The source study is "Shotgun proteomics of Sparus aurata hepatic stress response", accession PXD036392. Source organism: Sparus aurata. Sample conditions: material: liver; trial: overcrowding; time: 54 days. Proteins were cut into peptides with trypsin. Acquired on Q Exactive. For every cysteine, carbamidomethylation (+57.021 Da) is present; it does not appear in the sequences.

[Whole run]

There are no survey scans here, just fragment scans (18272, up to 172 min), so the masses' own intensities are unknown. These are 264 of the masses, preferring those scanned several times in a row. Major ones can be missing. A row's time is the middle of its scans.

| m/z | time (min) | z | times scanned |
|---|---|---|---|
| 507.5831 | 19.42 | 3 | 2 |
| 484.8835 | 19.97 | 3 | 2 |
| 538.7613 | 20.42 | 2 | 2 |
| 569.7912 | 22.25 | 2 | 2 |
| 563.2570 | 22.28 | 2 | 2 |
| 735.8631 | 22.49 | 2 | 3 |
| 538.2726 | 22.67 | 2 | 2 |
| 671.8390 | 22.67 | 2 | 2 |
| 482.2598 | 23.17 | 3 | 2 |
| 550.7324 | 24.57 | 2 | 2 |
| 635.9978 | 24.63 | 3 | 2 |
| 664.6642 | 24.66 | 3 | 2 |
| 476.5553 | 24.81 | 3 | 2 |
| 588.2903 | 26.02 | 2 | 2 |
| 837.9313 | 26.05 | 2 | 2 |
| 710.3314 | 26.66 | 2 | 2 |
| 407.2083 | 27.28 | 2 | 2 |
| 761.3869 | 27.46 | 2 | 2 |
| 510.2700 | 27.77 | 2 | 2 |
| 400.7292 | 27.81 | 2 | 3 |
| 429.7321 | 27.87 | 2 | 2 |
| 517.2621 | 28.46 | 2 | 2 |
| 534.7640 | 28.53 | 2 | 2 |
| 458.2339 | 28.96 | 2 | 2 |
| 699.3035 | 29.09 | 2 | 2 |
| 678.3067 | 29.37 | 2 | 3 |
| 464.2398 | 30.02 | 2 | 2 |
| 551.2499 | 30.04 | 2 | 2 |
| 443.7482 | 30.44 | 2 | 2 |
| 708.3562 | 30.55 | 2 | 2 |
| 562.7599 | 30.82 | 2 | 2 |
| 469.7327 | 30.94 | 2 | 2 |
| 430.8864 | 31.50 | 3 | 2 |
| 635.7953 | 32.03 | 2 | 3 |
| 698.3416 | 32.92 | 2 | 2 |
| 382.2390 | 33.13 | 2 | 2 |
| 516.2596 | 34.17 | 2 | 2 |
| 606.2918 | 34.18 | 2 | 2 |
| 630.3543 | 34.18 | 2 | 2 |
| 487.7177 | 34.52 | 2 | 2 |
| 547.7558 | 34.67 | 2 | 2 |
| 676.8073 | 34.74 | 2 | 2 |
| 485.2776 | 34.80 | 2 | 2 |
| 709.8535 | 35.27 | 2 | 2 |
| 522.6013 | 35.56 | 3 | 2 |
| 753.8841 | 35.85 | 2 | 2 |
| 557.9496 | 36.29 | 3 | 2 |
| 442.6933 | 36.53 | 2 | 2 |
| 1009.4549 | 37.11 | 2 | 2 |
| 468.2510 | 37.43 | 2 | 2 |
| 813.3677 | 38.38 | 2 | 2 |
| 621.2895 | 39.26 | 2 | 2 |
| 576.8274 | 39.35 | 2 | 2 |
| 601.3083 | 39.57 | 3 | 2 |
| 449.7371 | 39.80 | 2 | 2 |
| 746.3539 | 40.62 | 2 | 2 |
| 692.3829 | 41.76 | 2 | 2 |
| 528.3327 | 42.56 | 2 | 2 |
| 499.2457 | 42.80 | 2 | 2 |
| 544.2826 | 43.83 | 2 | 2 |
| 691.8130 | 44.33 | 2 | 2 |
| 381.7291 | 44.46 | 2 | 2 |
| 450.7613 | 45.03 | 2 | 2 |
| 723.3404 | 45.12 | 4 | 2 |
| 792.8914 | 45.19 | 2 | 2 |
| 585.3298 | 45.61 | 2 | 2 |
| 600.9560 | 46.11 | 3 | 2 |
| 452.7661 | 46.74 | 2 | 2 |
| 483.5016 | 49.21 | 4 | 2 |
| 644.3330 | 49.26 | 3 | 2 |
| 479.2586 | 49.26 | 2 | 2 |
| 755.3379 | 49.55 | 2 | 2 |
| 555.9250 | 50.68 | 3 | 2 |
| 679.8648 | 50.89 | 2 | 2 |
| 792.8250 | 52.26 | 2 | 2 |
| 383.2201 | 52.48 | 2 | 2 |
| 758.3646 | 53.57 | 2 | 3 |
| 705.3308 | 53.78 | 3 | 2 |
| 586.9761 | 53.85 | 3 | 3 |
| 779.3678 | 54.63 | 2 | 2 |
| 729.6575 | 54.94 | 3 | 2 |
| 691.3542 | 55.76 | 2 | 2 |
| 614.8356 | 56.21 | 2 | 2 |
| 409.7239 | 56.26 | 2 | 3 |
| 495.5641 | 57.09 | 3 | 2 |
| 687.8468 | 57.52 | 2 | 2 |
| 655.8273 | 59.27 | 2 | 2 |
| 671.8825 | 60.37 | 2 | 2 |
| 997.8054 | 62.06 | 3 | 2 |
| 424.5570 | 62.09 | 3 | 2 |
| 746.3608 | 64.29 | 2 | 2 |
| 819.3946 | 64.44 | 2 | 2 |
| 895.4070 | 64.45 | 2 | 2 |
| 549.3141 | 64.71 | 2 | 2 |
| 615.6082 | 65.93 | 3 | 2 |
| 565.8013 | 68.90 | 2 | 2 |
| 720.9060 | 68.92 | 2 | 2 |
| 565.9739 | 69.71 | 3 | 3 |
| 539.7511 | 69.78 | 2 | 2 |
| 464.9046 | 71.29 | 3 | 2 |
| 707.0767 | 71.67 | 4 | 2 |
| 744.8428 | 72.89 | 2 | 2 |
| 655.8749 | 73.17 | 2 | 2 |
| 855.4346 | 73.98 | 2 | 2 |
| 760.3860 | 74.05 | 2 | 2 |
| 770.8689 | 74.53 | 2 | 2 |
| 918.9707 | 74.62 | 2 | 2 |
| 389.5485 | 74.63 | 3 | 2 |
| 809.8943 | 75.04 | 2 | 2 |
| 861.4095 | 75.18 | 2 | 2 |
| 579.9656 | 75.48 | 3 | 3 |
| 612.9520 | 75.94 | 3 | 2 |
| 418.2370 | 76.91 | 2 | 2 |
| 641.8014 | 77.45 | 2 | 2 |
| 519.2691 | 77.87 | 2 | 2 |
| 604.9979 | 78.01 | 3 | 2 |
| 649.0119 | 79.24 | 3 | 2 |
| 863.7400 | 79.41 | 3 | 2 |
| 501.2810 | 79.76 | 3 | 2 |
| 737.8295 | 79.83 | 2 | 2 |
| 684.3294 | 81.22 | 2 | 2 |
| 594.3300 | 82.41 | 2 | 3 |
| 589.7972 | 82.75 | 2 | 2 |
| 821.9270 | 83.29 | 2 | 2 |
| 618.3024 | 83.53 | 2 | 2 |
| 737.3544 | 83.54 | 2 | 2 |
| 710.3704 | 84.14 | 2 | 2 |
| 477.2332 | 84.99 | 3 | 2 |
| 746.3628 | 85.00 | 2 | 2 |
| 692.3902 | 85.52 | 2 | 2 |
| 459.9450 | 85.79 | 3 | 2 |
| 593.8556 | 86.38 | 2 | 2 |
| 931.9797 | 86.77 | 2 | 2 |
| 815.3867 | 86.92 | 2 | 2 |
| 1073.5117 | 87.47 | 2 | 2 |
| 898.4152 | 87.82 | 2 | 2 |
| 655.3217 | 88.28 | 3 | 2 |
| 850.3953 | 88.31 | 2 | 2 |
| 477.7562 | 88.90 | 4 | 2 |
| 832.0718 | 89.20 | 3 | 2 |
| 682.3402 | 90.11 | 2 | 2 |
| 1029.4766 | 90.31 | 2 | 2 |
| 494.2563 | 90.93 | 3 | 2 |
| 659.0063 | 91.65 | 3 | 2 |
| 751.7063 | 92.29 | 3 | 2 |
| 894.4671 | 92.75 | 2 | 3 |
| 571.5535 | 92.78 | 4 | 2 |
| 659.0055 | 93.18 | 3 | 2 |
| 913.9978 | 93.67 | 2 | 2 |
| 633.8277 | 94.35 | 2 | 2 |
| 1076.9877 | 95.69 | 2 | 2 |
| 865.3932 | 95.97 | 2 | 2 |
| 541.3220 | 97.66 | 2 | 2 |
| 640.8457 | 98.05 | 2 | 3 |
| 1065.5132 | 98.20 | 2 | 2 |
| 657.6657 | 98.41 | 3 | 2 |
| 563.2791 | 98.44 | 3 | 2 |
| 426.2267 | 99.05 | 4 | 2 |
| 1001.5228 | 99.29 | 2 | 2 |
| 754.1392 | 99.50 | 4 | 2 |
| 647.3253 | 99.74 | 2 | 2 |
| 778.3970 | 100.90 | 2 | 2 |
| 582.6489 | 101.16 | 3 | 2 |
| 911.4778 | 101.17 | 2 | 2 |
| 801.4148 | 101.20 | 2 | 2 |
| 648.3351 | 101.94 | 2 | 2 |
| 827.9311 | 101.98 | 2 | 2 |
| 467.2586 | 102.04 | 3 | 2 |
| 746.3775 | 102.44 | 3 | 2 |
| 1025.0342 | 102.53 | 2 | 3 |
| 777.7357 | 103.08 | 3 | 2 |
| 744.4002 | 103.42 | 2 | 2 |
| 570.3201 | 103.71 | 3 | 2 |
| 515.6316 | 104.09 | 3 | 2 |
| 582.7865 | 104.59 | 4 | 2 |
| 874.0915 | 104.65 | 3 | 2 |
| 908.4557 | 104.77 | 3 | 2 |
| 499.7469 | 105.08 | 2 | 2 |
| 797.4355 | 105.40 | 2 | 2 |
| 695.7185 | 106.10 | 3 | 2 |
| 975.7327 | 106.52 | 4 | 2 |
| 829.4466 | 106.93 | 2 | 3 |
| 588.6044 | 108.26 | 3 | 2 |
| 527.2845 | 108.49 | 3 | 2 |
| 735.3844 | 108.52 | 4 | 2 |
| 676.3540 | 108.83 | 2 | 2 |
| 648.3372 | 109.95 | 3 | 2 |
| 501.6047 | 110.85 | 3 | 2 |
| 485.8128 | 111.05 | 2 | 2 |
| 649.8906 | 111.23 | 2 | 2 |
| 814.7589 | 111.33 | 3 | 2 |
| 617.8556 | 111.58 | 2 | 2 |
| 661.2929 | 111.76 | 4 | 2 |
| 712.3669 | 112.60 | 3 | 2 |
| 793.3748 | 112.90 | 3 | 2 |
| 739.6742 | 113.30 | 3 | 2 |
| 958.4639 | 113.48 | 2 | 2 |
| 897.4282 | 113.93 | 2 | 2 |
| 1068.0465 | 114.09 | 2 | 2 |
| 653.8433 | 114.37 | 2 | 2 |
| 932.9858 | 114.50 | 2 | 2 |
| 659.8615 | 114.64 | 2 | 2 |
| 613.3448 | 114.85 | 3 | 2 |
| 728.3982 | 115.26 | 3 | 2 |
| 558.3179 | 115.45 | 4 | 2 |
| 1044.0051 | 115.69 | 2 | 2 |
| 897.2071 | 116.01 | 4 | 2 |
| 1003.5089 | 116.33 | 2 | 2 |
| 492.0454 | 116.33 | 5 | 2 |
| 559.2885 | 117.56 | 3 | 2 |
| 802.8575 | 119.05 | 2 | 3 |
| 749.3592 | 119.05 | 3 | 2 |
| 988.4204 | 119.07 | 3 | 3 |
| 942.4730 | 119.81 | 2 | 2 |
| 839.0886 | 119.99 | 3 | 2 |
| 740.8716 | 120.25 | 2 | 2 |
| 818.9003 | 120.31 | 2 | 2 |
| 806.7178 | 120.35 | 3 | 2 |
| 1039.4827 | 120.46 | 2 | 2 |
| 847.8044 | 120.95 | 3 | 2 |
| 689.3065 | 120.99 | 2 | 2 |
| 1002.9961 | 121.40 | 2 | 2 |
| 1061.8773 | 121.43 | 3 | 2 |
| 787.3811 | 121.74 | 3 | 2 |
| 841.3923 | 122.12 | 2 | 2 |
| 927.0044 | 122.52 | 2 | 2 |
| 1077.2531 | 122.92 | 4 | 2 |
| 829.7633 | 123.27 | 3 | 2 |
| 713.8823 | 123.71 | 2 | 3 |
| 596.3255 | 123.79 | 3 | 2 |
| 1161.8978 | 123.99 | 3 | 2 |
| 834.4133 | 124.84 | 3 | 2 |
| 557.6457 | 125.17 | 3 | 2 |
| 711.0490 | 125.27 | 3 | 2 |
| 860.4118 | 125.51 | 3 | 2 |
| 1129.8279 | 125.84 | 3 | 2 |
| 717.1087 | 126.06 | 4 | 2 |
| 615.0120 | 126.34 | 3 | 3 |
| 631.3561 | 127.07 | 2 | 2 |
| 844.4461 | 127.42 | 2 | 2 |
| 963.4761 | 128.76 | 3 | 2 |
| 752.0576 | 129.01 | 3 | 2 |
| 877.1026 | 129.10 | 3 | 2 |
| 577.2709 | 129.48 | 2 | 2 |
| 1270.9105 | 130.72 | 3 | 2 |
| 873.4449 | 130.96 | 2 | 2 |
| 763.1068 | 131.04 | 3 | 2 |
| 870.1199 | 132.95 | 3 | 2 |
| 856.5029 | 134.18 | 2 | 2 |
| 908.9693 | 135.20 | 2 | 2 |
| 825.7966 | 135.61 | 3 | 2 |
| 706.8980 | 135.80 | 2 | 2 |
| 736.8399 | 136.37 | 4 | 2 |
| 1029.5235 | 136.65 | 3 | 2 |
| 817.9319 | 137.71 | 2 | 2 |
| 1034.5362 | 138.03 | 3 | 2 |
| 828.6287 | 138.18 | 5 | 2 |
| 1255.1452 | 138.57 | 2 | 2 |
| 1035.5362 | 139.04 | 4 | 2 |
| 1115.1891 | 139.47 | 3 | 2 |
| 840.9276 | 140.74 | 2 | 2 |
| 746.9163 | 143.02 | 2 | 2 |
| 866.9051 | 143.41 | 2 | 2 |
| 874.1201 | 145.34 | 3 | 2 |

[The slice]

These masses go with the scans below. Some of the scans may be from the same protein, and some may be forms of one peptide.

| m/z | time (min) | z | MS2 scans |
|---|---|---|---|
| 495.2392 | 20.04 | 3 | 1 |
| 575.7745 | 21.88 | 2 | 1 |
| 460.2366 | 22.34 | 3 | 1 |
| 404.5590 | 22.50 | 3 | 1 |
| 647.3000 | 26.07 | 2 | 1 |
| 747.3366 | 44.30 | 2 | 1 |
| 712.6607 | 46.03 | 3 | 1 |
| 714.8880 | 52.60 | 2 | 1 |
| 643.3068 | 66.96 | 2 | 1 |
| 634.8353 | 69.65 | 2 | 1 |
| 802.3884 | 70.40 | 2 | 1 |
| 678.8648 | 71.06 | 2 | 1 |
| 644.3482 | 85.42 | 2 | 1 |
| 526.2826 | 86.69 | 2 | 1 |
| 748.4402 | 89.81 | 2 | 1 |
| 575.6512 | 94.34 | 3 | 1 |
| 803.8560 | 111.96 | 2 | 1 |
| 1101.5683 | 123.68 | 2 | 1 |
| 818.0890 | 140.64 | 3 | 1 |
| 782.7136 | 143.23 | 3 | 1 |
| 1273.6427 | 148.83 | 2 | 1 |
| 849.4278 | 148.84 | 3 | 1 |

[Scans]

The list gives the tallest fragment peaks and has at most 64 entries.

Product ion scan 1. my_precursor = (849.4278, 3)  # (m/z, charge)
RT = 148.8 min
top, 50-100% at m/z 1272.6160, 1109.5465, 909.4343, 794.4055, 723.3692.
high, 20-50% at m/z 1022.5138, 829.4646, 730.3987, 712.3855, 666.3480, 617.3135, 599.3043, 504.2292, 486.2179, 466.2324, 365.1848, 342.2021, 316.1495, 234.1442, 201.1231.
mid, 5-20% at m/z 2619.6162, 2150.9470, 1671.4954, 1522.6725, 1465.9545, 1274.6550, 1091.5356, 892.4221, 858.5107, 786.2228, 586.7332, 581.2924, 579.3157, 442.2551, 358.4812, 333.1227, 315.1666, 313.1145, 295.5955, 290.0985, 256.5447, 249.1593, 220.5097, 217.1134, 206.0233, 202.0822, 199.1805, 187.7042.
Peptide call: TSSDLLLVMSNLYSLDAGSLTMSK
Confidence: confident
Alternative assignments: none
Explained peaks: y2 = 234.14, y3 = 365.18, y4 = 466.23, y5 = 579.32, y6 = 666.35, y7 = 723.37, y8 = 794.41, y9 = 909.43, y10 = 1022.51, y11 = 1109.55, y12 = 1272.62, b5 = 504.23, b6 = 617.31, b7 = 730.40, b8 = 829.46, b12 = 1274.66, y11-H2O = 1091.54, b5-H2O = 486.22, b6-H2O = 599.30, b7-H2O = 712.39, int. SL = 201.12, int. SN = 202.08, int. SSD = 290.10, int. SNL = 315.17, int. SDL = 316.15, int. MSN = 333.12, int. DLL = 342.20

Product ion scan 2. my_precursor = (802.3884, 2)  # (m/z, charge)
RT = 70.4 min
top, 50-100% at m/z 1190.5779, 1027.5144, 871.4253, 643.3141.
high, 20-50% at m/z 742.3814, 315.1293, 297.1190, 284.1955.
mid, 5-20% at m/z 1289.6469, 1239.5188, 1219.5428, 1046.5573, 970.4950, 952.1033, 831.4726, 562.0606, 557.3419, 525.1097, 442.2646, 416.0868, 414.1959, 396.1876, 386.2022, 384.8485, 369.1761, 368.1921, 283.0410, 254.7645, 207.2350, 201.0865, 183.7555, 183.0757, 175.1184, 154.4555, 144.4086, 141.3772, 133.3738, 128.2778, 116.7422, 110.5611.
Peptide call: EANVYGVEVPGQEGR
Confidence: confident
Alternative assignments: none
Explained peaks: y1 = 175.12, y6 = 643.31, y7 = 742.38, y8 = 871.43, y9 = 970.50, y10 = 1027.51, y11 = 1190.58, y12 = 1289.65, b2 = 201.09, b3 = 315.13, b4 = 414.20, b2-H2O = 183.08, b3-H2O = 297.12, b4-H2O = 396.19, a4 = 386.20

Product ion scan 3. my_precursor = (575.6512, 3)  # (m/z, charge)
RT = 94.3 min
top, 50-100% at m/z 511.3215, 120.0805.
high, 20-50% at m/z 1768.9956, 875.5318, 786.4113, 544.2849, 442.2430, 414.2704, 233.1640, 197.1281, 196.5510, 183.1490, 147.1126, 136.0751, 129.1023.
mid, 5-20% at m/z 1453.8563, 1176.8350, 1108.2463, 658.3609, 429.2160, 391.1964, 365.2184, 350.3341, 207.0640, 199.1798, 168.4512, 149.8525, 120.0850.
Peptide call: LFSSHLTPALM(+15.99)PPGLK
Confidence: probable
Alternative assignments: none
Explained peaks: y1 = 147.11, y4 = 414.27, y5 = 511.32, y6 = 658.36, b7 = 786.41, b8++ = 442.24, y1-H2O = 129.10, y9-CH4SO = 875.53, a2 = 233.16, int. PPGL = 365.22, int. PALM(+15.99) = 429.22, imm(F) = 120.08

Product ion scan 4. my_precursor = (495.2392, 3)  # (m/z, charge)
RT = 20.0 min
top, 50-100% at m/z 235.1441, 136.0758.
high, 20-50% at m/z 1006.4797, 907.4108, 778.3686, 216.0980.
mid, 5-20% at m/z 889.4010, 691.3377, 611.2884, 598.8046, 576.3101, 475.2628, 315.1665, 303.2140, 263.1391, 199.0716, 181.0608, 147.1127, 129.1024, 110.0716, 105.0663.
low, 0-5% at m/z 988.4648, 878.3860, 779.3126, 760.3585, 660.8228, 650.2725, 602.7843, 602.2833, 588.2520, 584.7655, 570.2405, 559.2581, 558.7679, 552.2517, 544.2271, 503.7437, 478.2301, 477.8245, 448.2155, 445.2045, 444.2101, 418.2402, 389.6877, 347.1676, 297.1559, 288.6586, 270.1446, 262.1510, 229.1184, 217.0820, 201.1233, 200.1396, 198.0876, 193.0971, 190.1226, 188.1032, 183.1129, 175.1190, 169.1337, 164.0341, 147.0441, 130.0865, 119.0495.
Peptide call: YVSQVESDTGDRK
Confidence: confident
Alternative assignments: none
Explained peaks: y1 = 147.11, y2 = 303.21, y3 = 418.24, y4 = 475.26, y5 = 576.31, y5++ = 288.66, y6 = 691.34, y7 = 778.37, y7++ = 389.69, y8 = 907.41, y9 = 1006.48, y9++ = 503.74, y11++ = 611.29, y12++ = 660.82, b2 = 263.14, b4 = 478.23, y1-H2O = 129.10, y1-NH3 = 130.09, y7-H2O = 760.36, y8-H2O = 889.40, y8-H2O++ = 445.20, y9-H2O = 988.46, y10-H2O++ = 558.77, y10-NH3++ = 559.26, y11-H2O++ = 602.28, a2 = 235.14, int. SQ-CO = 188.10, int. SQ-H2O = 198.09, int. ES-H2O = 199.07, int. VE-CO = 201.12, int. SQ = 216.10, int. ES = 217.08, int. VE = 229.12, int. VSQ-H2O = 297.16, int. VSQ = 315.17, int. SQVE = 444.21, imm(Y) = 136.08, y11-H2O++ iso1 = 602.78

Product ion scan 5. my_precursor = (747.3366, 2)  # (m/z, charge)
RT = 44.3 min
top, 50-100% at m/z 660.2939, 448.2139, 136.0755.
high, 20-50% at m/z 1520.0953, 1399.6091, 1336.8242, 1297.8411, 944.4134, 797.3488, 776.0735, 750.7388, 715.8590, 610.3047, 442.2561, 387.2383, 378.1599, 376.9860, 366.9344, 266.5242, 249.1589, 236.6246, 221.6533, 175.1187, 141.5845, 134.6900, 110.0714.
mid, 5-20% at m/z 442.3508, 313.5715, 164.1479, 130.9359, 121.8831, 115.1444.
Peptide call: LYDSAFHPDTGDR
Confidence: probable
Alternative assignments: none
Explained peaks: y1 = 175.12, y4 = 448.21, y6 = 660.29, y7 = 797.35, y8 = 944.41, a2 = 249.16, imm(H) = 110.07, imm(Y) = 136.08

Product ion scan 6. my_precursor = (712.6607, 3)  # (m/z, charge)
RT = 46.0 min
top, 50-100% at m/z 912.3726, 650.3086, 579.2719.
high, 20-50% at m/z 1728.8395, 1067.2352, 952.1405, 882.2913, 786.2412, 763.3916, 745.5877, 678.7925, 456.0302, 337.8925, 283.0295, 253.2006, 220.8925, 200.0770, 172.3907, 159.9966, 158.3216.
Peptide call: QAEAERDELSDELASNSSGK
Confidence: possible
Alternative assignments: none
Explained peaks: y6 = 579.27, y7 = 650.31, y8 = 763.39, b8-NH3 = 912.37, b12-NH3++ = 678.79

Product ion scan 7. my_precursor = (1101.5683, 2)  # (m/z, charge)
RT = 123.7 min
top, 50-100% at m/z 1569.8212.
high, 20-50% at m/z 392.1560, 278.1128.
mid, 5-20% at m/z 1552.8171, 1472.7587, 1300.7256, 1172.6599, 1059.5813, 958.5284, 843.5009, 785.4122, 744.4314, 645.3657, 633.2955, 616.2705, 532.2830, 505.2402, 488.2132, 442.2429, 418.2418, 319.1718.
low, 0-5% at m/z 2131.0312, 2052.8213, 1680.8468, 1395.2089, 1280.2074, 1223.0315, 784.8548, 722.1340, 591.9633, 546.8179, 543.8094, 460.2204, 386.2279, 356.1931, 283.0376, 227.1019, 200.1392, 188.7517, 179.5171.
Peptide call: YNNLQPGDQLTDVVLNVSGR
Confidence: probable
Alternative assignments: none
Explained peaks: y3 = 319.17, y4 = 418.24, y5 = 532.28, y6 = 645.37, y7 = 744.43, y8 = 843.50, y9 = 958.53, y10 = 1059.58, y11 = 1172.66, y12 = 1300.73, y14 = 1472.76, y15 = 1569.82, y15++ = 785.41, b2 = 278.11, b3 = 392.16, b4 = 505.24, b5 = 633.30, y16-NH3 = 1680.85, b4-NH3 = 488.21, b5-NH3 = 616.27, int. NLQ = 356.19

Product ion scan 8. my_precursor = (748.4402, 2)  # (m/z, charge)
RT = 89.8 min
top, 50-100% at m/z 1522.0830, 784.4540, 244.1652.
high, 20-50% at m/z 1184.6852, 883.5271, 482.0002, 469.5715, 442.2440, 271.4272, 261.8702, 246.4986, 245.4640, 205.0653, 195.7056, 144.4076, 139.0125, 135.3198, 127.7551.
Peptide call: TPITTVVGSPISVPK
Confidence: probable
Alternative assignments: none
Explained peaks: y2 = 244.17, y8 = 784.45, y9 = 883.53, y12 = 1184.69

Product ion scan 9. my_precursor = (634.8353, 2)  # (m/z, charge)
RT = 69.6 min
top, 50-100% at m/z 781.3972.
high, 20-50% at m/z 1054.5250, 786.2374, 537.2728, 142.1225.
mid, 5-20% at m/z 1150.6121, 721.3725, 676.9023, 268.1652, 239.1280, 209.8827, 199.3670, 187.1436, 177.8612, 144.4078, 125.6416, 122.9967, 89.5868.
Peptide call: ITATTPFAGYAR
Confidence: probable
Alternative assignments: none
Explained peaks: y5 = 537.27, y7 = 781.40, y10 = 1054.53, b3-H2O = 268.17, a2 = 187.14

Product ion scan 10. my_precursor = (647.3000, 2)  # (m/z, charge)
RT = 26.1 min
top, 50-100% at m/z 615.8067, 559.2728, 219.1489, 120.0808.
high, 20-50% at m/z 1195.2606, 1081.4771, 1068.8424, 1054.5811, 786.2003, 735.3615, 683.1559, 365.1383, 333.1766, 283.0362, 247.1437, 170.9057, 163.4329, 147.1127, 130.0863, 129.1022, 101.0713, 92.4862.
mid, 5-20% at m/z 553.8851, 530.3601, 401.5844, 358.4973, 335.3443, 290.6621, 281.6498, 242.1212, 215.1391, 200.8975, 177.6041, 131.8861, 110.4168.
Peptide call: VFSSQADPEGEK
Confidence: probable
Alternative assignments: none
Explained peaks: y1 = 147.11, y3 = 333.18, y5 = 559.27, b2 = 247.14, y1-H2O = 129.10, y1-NH3 = 130.09, a2 = 219.15, imm(Q) = 101.07, imm(F) = 120.08

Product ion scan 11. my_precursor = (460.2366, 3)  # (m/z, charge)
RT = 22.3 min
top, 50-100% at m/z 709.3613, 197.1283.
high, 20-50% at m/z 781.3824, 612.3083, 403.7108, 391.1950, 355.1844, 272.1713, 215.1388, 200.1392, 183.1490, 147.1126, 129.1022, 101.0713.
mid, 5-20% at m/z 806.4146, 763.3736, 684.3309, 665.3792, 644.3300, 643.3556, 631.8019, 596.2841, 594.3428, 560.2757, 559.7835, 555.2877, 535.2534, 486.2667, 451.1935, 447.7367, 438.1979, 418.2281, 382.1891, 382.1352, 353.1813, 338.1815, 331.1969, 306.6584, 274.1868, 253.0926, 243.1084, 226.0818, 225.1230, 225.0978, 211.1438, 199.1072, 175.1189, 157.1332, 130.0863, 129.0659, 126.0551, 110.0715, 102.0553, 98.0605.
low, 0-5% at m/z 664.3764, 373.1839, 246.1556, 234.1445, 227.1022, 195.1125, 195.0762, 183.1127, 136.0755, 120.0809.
Peptide call: EIQNLPEHSPSK
Confidence: confident
Alternative assignments: none
Explained peaks: y1 = 147.11, y2 = 234.14, y3 = 331.20, y4 = 418.23, y5 = 555.29, y6 = 684.33, y7 = 781.38, y7++ = 391.20, y8++ = 447.74, y1-H2O = 129.10, y1-NH3 = 130.09, y7-H2O = 763.37, y7-H2O++ = 382.19, y10-H2O++ = 559.78, y10-NH3++ = 560.28, b2-H2O = 225.12, b3-H2O = 353.18, a1 = 102.06, a2 = 215.14, int. PEHS = 451.19, imm(Q) = 101.07, imm(H) = 110.07

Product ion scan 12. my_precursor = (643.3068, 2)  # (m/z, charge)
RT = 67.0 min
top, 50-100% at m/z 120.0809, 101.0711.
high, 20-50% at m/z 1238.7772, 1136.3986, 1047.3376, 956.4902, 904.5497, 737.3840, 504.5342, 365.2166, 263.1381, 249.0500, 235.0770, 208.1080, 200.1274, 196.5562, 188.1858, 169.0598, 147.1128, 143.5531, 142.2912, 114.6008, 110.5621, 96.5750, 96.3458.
Peptide call: EGQSFDSAVAFK
Confidence: probable
Alternative assignments: none
Explained peaks: y1 = 147.11, y3 = 365.22, y7 = 737.38, b2-H2O = 169.06, imm(Q) = 101.07, imm(F) = 120.08

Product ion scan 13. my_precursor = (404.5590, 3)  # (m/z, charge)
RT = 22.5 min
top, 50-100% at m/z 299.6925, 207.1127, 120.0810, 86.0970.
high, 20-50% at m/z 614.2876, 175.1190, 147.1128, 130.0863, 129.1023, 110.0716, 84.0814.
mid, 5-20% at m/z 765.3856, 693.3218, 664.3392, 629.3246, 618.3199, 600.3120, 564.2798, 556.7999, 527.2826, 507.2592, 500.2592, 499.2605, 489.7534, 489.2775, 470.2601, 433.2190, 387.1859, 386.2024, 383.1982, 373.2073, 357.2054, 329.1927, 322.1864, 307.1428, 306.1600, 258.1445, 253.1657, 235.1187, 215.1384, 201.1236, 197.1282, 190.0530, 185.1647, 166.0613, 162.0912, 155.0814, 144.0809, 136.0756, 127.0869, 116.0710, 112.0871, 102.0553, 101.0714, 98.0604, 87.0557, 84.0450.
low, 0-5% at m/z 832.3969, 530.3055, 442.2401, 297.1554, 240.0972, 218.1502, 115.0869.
Peptide call: RNLDDLRGPR
Confidence: probable
Alternative assignments: none
Explained peaks: y1 = 175.12, y3 = 329.19, y5++ = 299.69, y6++ = 357.21, b4 = 499.26, b5 = 614.29, b7++ = 442.24, imm(L/I) = 86.10, imm(N) = 87.06, imm(R-NH3) = 112.09
Likely interfering peptide: SFGGVTHGPPEK, charge 3, m/z 404.87; its peaks: y1 = 147.11, y3 = 373.21, y4 = 470.26, y5 = 527.28, y6 = 664.34, y7 = 765.39

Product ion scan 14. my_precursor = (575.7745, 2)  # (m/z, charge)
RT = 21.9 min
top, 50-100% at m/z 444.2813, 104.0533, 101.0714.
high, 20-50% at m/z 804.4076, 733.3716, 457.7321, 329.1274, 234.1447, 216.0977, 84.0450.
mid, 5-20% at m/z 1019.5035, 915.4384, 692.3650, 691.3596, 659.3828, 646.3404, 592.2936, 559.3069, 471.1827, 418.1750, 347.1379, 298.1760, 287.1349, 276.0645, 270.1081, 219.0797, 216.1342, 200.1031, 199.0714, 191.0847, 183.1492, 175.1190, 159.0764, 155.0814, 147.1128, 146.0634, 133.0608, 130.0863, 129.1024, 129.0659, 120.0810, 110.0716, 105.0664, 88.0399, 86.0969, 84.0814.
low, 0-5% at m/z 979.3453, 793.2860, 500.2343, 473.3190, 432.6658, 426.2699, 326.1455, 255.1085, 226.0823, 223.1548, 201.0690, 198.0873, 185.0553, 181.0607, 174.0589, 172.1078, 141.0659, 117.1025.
Peptide call: MSQASSDPISK
Confidence: confident
Alternative assignments: none
Explained peaks: y1 = 147.11, y2 = 234.14, y4 = 444.28, y5 = 559.31, y6 = 646.34, y7 = 733.37, y8 = 804.41, y10 = 1019.50, b2 = 219.08, b3 = 347.14, b4 = 418.18, y1-H2O = 129.10, y1-NH3 = 130.09, y2-H2O = 216.13, y4-H2O = 426.27, y9-NH3 = 915.44, y9-H2O++ = 457.73, b2-H2O = 201.07, b3-H2O = 329.13, a2 = 191.08, int. AS-H2O = 141.07, int. AS = 159.08, int. QA-CO = 172.11, int. SQ-H2O = 198.09, int. QA = 200.10, int. SQ = 216.10, int. SQA = 287.13, int. PIS = 298.18, imm(Q-NH3) = 84.05, imm(K-NH3) = 84.08, imm(L/I) = 86.10, imm(D) = 88.04, imm(Q) = 101.07, imm(M) = 104.05

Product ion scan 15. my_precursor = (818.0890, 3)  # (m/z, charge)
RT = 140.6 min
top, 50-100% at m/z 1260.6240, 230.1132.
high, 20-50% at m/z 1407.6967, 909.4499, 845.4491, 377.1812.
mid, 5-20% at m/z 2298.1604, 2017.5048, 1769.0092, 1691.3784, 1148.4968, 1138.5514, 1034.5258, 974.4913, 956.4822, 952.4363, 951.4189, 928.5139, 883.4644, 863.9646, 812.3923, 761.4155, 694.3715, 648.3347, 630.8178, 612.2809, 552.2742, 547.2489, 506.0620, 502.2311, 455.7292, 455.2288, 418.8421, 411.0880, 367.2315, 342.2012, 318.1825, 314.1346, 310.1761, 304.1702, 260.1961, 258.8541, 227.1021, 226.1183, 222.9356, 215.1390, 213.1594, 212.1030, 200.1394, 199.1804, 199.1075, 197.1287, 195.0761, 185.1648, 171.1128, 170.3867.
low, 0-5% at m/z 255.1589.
Peptide call: LLDFGNLSNLQVTQPTVGM(+15.99)NFK
Confidence: probable
Alternative assignments: none
Explained peaks: y5 = 612.28, y7 = 812.39, y8 = 909.45, y8++ = 455.23, y10 = 1138.55, b3 = 342.20, b9 = 974.49, y8-CH4SO = 845.45, b9-H2O = 956.48, a2 = 199.18, y8++ iso1 = 455.73

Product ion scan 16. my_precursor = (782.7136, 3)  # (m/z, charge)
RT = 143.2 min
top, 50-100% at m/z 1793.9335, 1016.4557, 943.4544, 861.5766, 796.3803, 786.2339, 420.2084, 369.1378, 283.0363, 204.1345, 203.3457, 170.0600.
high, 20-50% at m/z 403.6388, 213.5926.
Peptide call: APQEIQEFLAWQQDLESEGK
Confidence: possible
Alternative assignments: none
Explained peaks: y2 = 204.13, y4 = 420.21, b7 = 796.38, b8 = 943.45, y9-NH3 = 1016.46

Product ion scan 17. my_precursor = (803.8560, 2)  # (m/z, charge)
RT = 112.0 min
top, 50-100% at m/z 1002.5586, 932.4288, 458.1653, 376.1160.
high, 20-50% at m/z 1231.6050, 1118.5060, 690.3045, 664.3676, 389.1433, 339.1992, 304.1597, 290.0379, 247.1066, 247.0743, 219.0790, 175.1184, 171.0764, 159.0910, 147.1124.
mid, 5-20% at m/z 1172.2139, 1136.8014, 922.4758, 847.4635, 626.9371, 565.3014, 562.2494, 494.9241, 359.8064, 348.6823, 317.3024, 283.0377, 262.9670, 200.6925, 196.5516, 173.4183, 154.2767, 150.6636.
Peptide call: DMELWELQEEER
Confidence: confident
Alternative assignments: none
Explained peaks: y1 = 175.12, y2 = 304.16, y4 = 562.25, y5 = 690.30, y7 = 932.43, y8 = 1118.51, b2 = 247.07, b3 = 376.12, a2 = 219.08, imm(W) = 159.09

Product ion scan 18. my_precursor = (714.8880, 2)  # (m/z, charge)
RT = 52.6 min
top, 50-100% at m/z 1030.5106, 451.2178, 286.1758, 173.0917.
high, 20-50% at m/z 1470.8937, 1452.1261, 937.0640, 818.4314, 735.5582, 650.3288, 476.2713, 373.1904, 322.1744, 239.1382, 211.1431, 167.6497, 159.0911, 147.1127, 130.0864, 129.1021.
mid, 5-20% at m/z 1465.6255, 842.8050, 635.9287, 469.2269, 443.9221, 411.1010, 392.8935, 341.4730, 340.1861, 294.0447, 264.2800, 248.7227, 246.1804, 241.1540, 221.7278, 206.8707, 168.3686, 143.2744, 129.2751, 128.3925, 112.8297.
Peptide call: TALLPDSRLDEAK
Confidence: probable
Alternative assignments: none
Explained peaks: y1 = 147.11, y7 = 818.43, y9 = 1030.51, b2 = 173.09, b3 = 286.18, y1-H2O = 129.10, y1-NH3 = 130.09

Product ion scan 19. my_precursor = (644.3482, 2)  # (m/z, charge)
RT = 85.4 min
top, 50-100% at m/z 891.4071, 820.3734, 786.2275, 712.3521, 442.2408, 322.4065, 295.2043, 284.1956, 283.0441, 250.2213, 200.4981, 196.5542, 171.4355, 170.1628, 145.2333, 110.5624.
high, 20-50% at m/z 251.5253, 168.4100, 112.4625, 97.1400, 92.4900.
Peptide call: IGIIADLDTNSR
Confidence: probable
Alternative assignments: none
Explained peaks: y7 = 820.37, y8 = 891.41, b3 = 284.20

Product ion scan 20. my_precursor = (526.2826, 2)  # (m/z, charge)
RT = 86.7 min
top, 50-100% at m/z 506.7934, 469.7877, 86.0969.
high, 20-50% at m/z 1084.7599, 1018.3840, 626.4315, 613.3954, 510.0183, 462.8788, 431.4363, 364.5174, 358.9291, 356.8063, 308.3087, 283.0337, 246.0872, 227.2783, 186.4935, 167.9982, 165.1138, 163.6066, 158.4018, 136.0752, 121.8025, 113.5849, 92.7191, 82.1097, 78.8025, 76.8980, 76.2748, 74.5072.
Peptide call: unidentified

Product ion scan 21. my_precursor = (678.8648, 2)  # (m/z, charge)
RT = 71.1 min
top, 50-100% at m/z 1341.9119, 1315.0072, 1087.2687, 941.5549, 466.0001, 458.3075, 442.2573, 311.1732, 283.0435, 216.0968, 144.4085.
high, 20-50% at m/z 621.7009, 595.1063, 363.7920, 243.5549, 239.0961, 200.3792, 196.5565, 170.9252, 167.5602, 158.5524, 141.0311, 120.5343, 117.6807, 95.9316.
Peptide call: ASGAEGNNVVGLLR
Confidence: possible
Alternative assignments: none
Explained peaks: y4 = 458.31, y9 = 941.55, b3 = 216.10

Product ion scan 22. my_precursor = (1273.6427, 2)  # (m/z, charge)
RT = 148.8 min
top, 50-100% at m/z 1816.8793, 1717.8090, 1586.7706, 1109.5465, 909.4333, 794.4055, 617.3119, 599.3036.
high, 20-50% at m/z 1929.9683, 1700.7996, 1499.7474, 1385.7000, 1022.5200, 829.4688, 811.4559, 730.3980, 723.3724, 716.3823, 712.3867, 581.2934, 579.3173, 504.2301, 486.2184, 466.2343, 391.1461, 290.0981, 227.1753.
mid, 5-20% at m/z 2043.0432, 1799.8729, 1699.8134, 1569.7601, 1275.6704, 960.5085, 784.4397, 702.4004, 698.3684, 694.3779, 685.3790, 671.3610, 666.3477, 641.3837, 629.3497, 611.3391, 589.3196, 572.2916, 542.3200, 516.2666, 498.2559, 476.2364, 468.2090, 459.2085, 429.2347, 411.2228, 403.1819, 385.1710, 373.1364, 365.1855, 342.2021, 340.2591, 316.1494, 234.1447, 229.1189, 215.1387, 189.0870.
The same neutral mass as scan 1, in a different charge state and at about the same time. Shared peaks include that scan's y4, y5, y6, y7, y8, y9, y10 and y11.
Peptide call: TSSDLLLVMSNLYSLDAGSLTMSK
Confidence: confident
Alternative assignments: none
Explained peaks: y2 = 234.14, y3 = 365.19, y4 = 466.23, y5 = 579.32, y6 = 666.35, y7 = 723.37, y8 = 794.41, y9 = 909.43, y10 = 1022.52, y11 = 1109.55, y13 = 1385.70, y14 = 1499.75, y15 = 1586.77, y16 = 1717.81, y17 = 1816.88, y18 = 1929.97, y19 = 2043.04, b2 = 189.09, b4 = 391.15, b5 = 504.23, b6 = 617.31, b7 = 730.40, b8 = 829.47, b9 = 960.51, y15-NH3 = 1569.76, y16-H2O = 1699.81, y16-NH3 = 1700.80, y17-NH3 = 1799.87, b4-H2O = 373.14, b5-H2O = 486.22, b6-H2O = 599.30, b7-H2O = 712.39, b8-H2O = 811.46, a5 = 476.24, a6 = 589.32, a7 = 702.40, int. LT = 215.14, int. LL = 227.18, int. DL = 229.12, int. SSD = 290.10, int. SDL = 316.15, int. LLL = 340.26, int. DLL = 342.20, int. SSDL = 403.18, int. SDLL = 429.23

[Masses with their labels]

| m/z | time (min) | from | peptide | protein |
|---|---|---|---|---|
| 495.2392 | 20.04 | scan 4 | YVSQVESDTGDRK | Phosphotransferase (Q9IAM4) |
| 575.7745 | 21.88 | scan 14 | MSQASSDPISK | long-chain-fatty-acid--CoA ligase (A0A671VXI1) |
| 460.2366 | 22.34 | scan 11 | EIQNLPEHSPSK | ERO1B |
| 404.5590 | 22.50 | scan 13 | RNLDDLRGPR | EIF3A |
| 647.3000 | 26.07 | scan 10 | VFSSQADPEGEK | GANAB |
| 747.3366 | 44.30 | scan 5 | LYDSAFHPDTGDR | SFXN2 |
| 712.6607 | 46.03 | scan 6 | QAEAERDELSDELASNSSGK (uncertain) | MYH11, if the peptide is right |
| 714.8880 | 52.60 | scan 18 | TALLPDSRLDEAK | SFXN2 |
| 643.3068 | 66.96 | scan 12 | EGQSFDSAVAFK | long-chain-fatty-acid--CoA ligase (A0A671VXI1) |
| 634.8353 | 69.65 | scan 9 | ITATTPFAGYAR | long-chain-fatty-acid--CoA ligase (A0A671VXI1) |
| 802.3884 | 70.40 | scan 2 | EANVYGVEVPGQEGR | long-chain-fatty-acid--CoA ligase (A0A671VXI1) |
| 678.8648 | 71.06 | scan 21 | ASGAEGNNVVGLLR (uncertain) | Phosphotransferase (Q9IAM4), if the peptide is right |
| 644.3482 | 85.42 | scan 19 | IGIIADLDTNSR | CANT1 |
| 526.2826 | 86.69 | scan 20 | no label | - |
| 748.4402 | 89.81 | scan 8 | TPITTVVGSPISVPK | mogat3b |
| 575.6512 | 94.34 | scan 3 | LFSSHLTPALM(+15.99)PPGLK | Sulfotransferase (A0A671Z0V4) |
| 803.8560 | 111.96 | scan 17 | DMELWELQEEER | EIF3A |
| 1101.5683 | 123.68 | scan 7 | YNNLQPGDQLTDVVLNVSGR | KARS1 |
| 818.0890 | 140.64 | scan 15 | LLDFGNLSNLQVTQPTVGM(+15.99)NFK | a variant or close relative of Small ribosomal subunit protein eS17 (A0A671U8A4) |
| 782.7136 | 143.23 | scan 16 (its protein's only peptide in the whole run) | APQEIQEFLAWQQDLESEGK (uncertain) | PRKAB1, if the peptide is right (rests on one peptide) |
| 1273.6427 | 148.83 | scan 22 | TSSDLLLVMSNLYSLDAGSLTMSK | UGP2 |
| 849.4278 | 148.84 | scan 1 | TSSDLLLVMSNLYSLDAGSLTMSK | UGP2 |

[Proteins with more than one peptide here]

- Scans 2, 9, 12 and 14: 4 peptides of long-chain-fatty-acid--CoA ligase (LOC115587047, A0A671VXI1). These scans cover residues 191-201, 423-434, 503-517 and 527-538 of its 614 residues.
- Scans 5 and 18: 2 peptides of Sidoreflexin (SFXN2, A0A671XAI1). These scans cover residues 33-45 and 71-83 of its 316 residues.
- Scans 13 and 17: 2 peptides of Eukaryotic translation initiation factor 3 subunit A (EIF3A, A0A671XTV4). These scans cover residues 721-732 and 1014-1023 of its 1231 residues.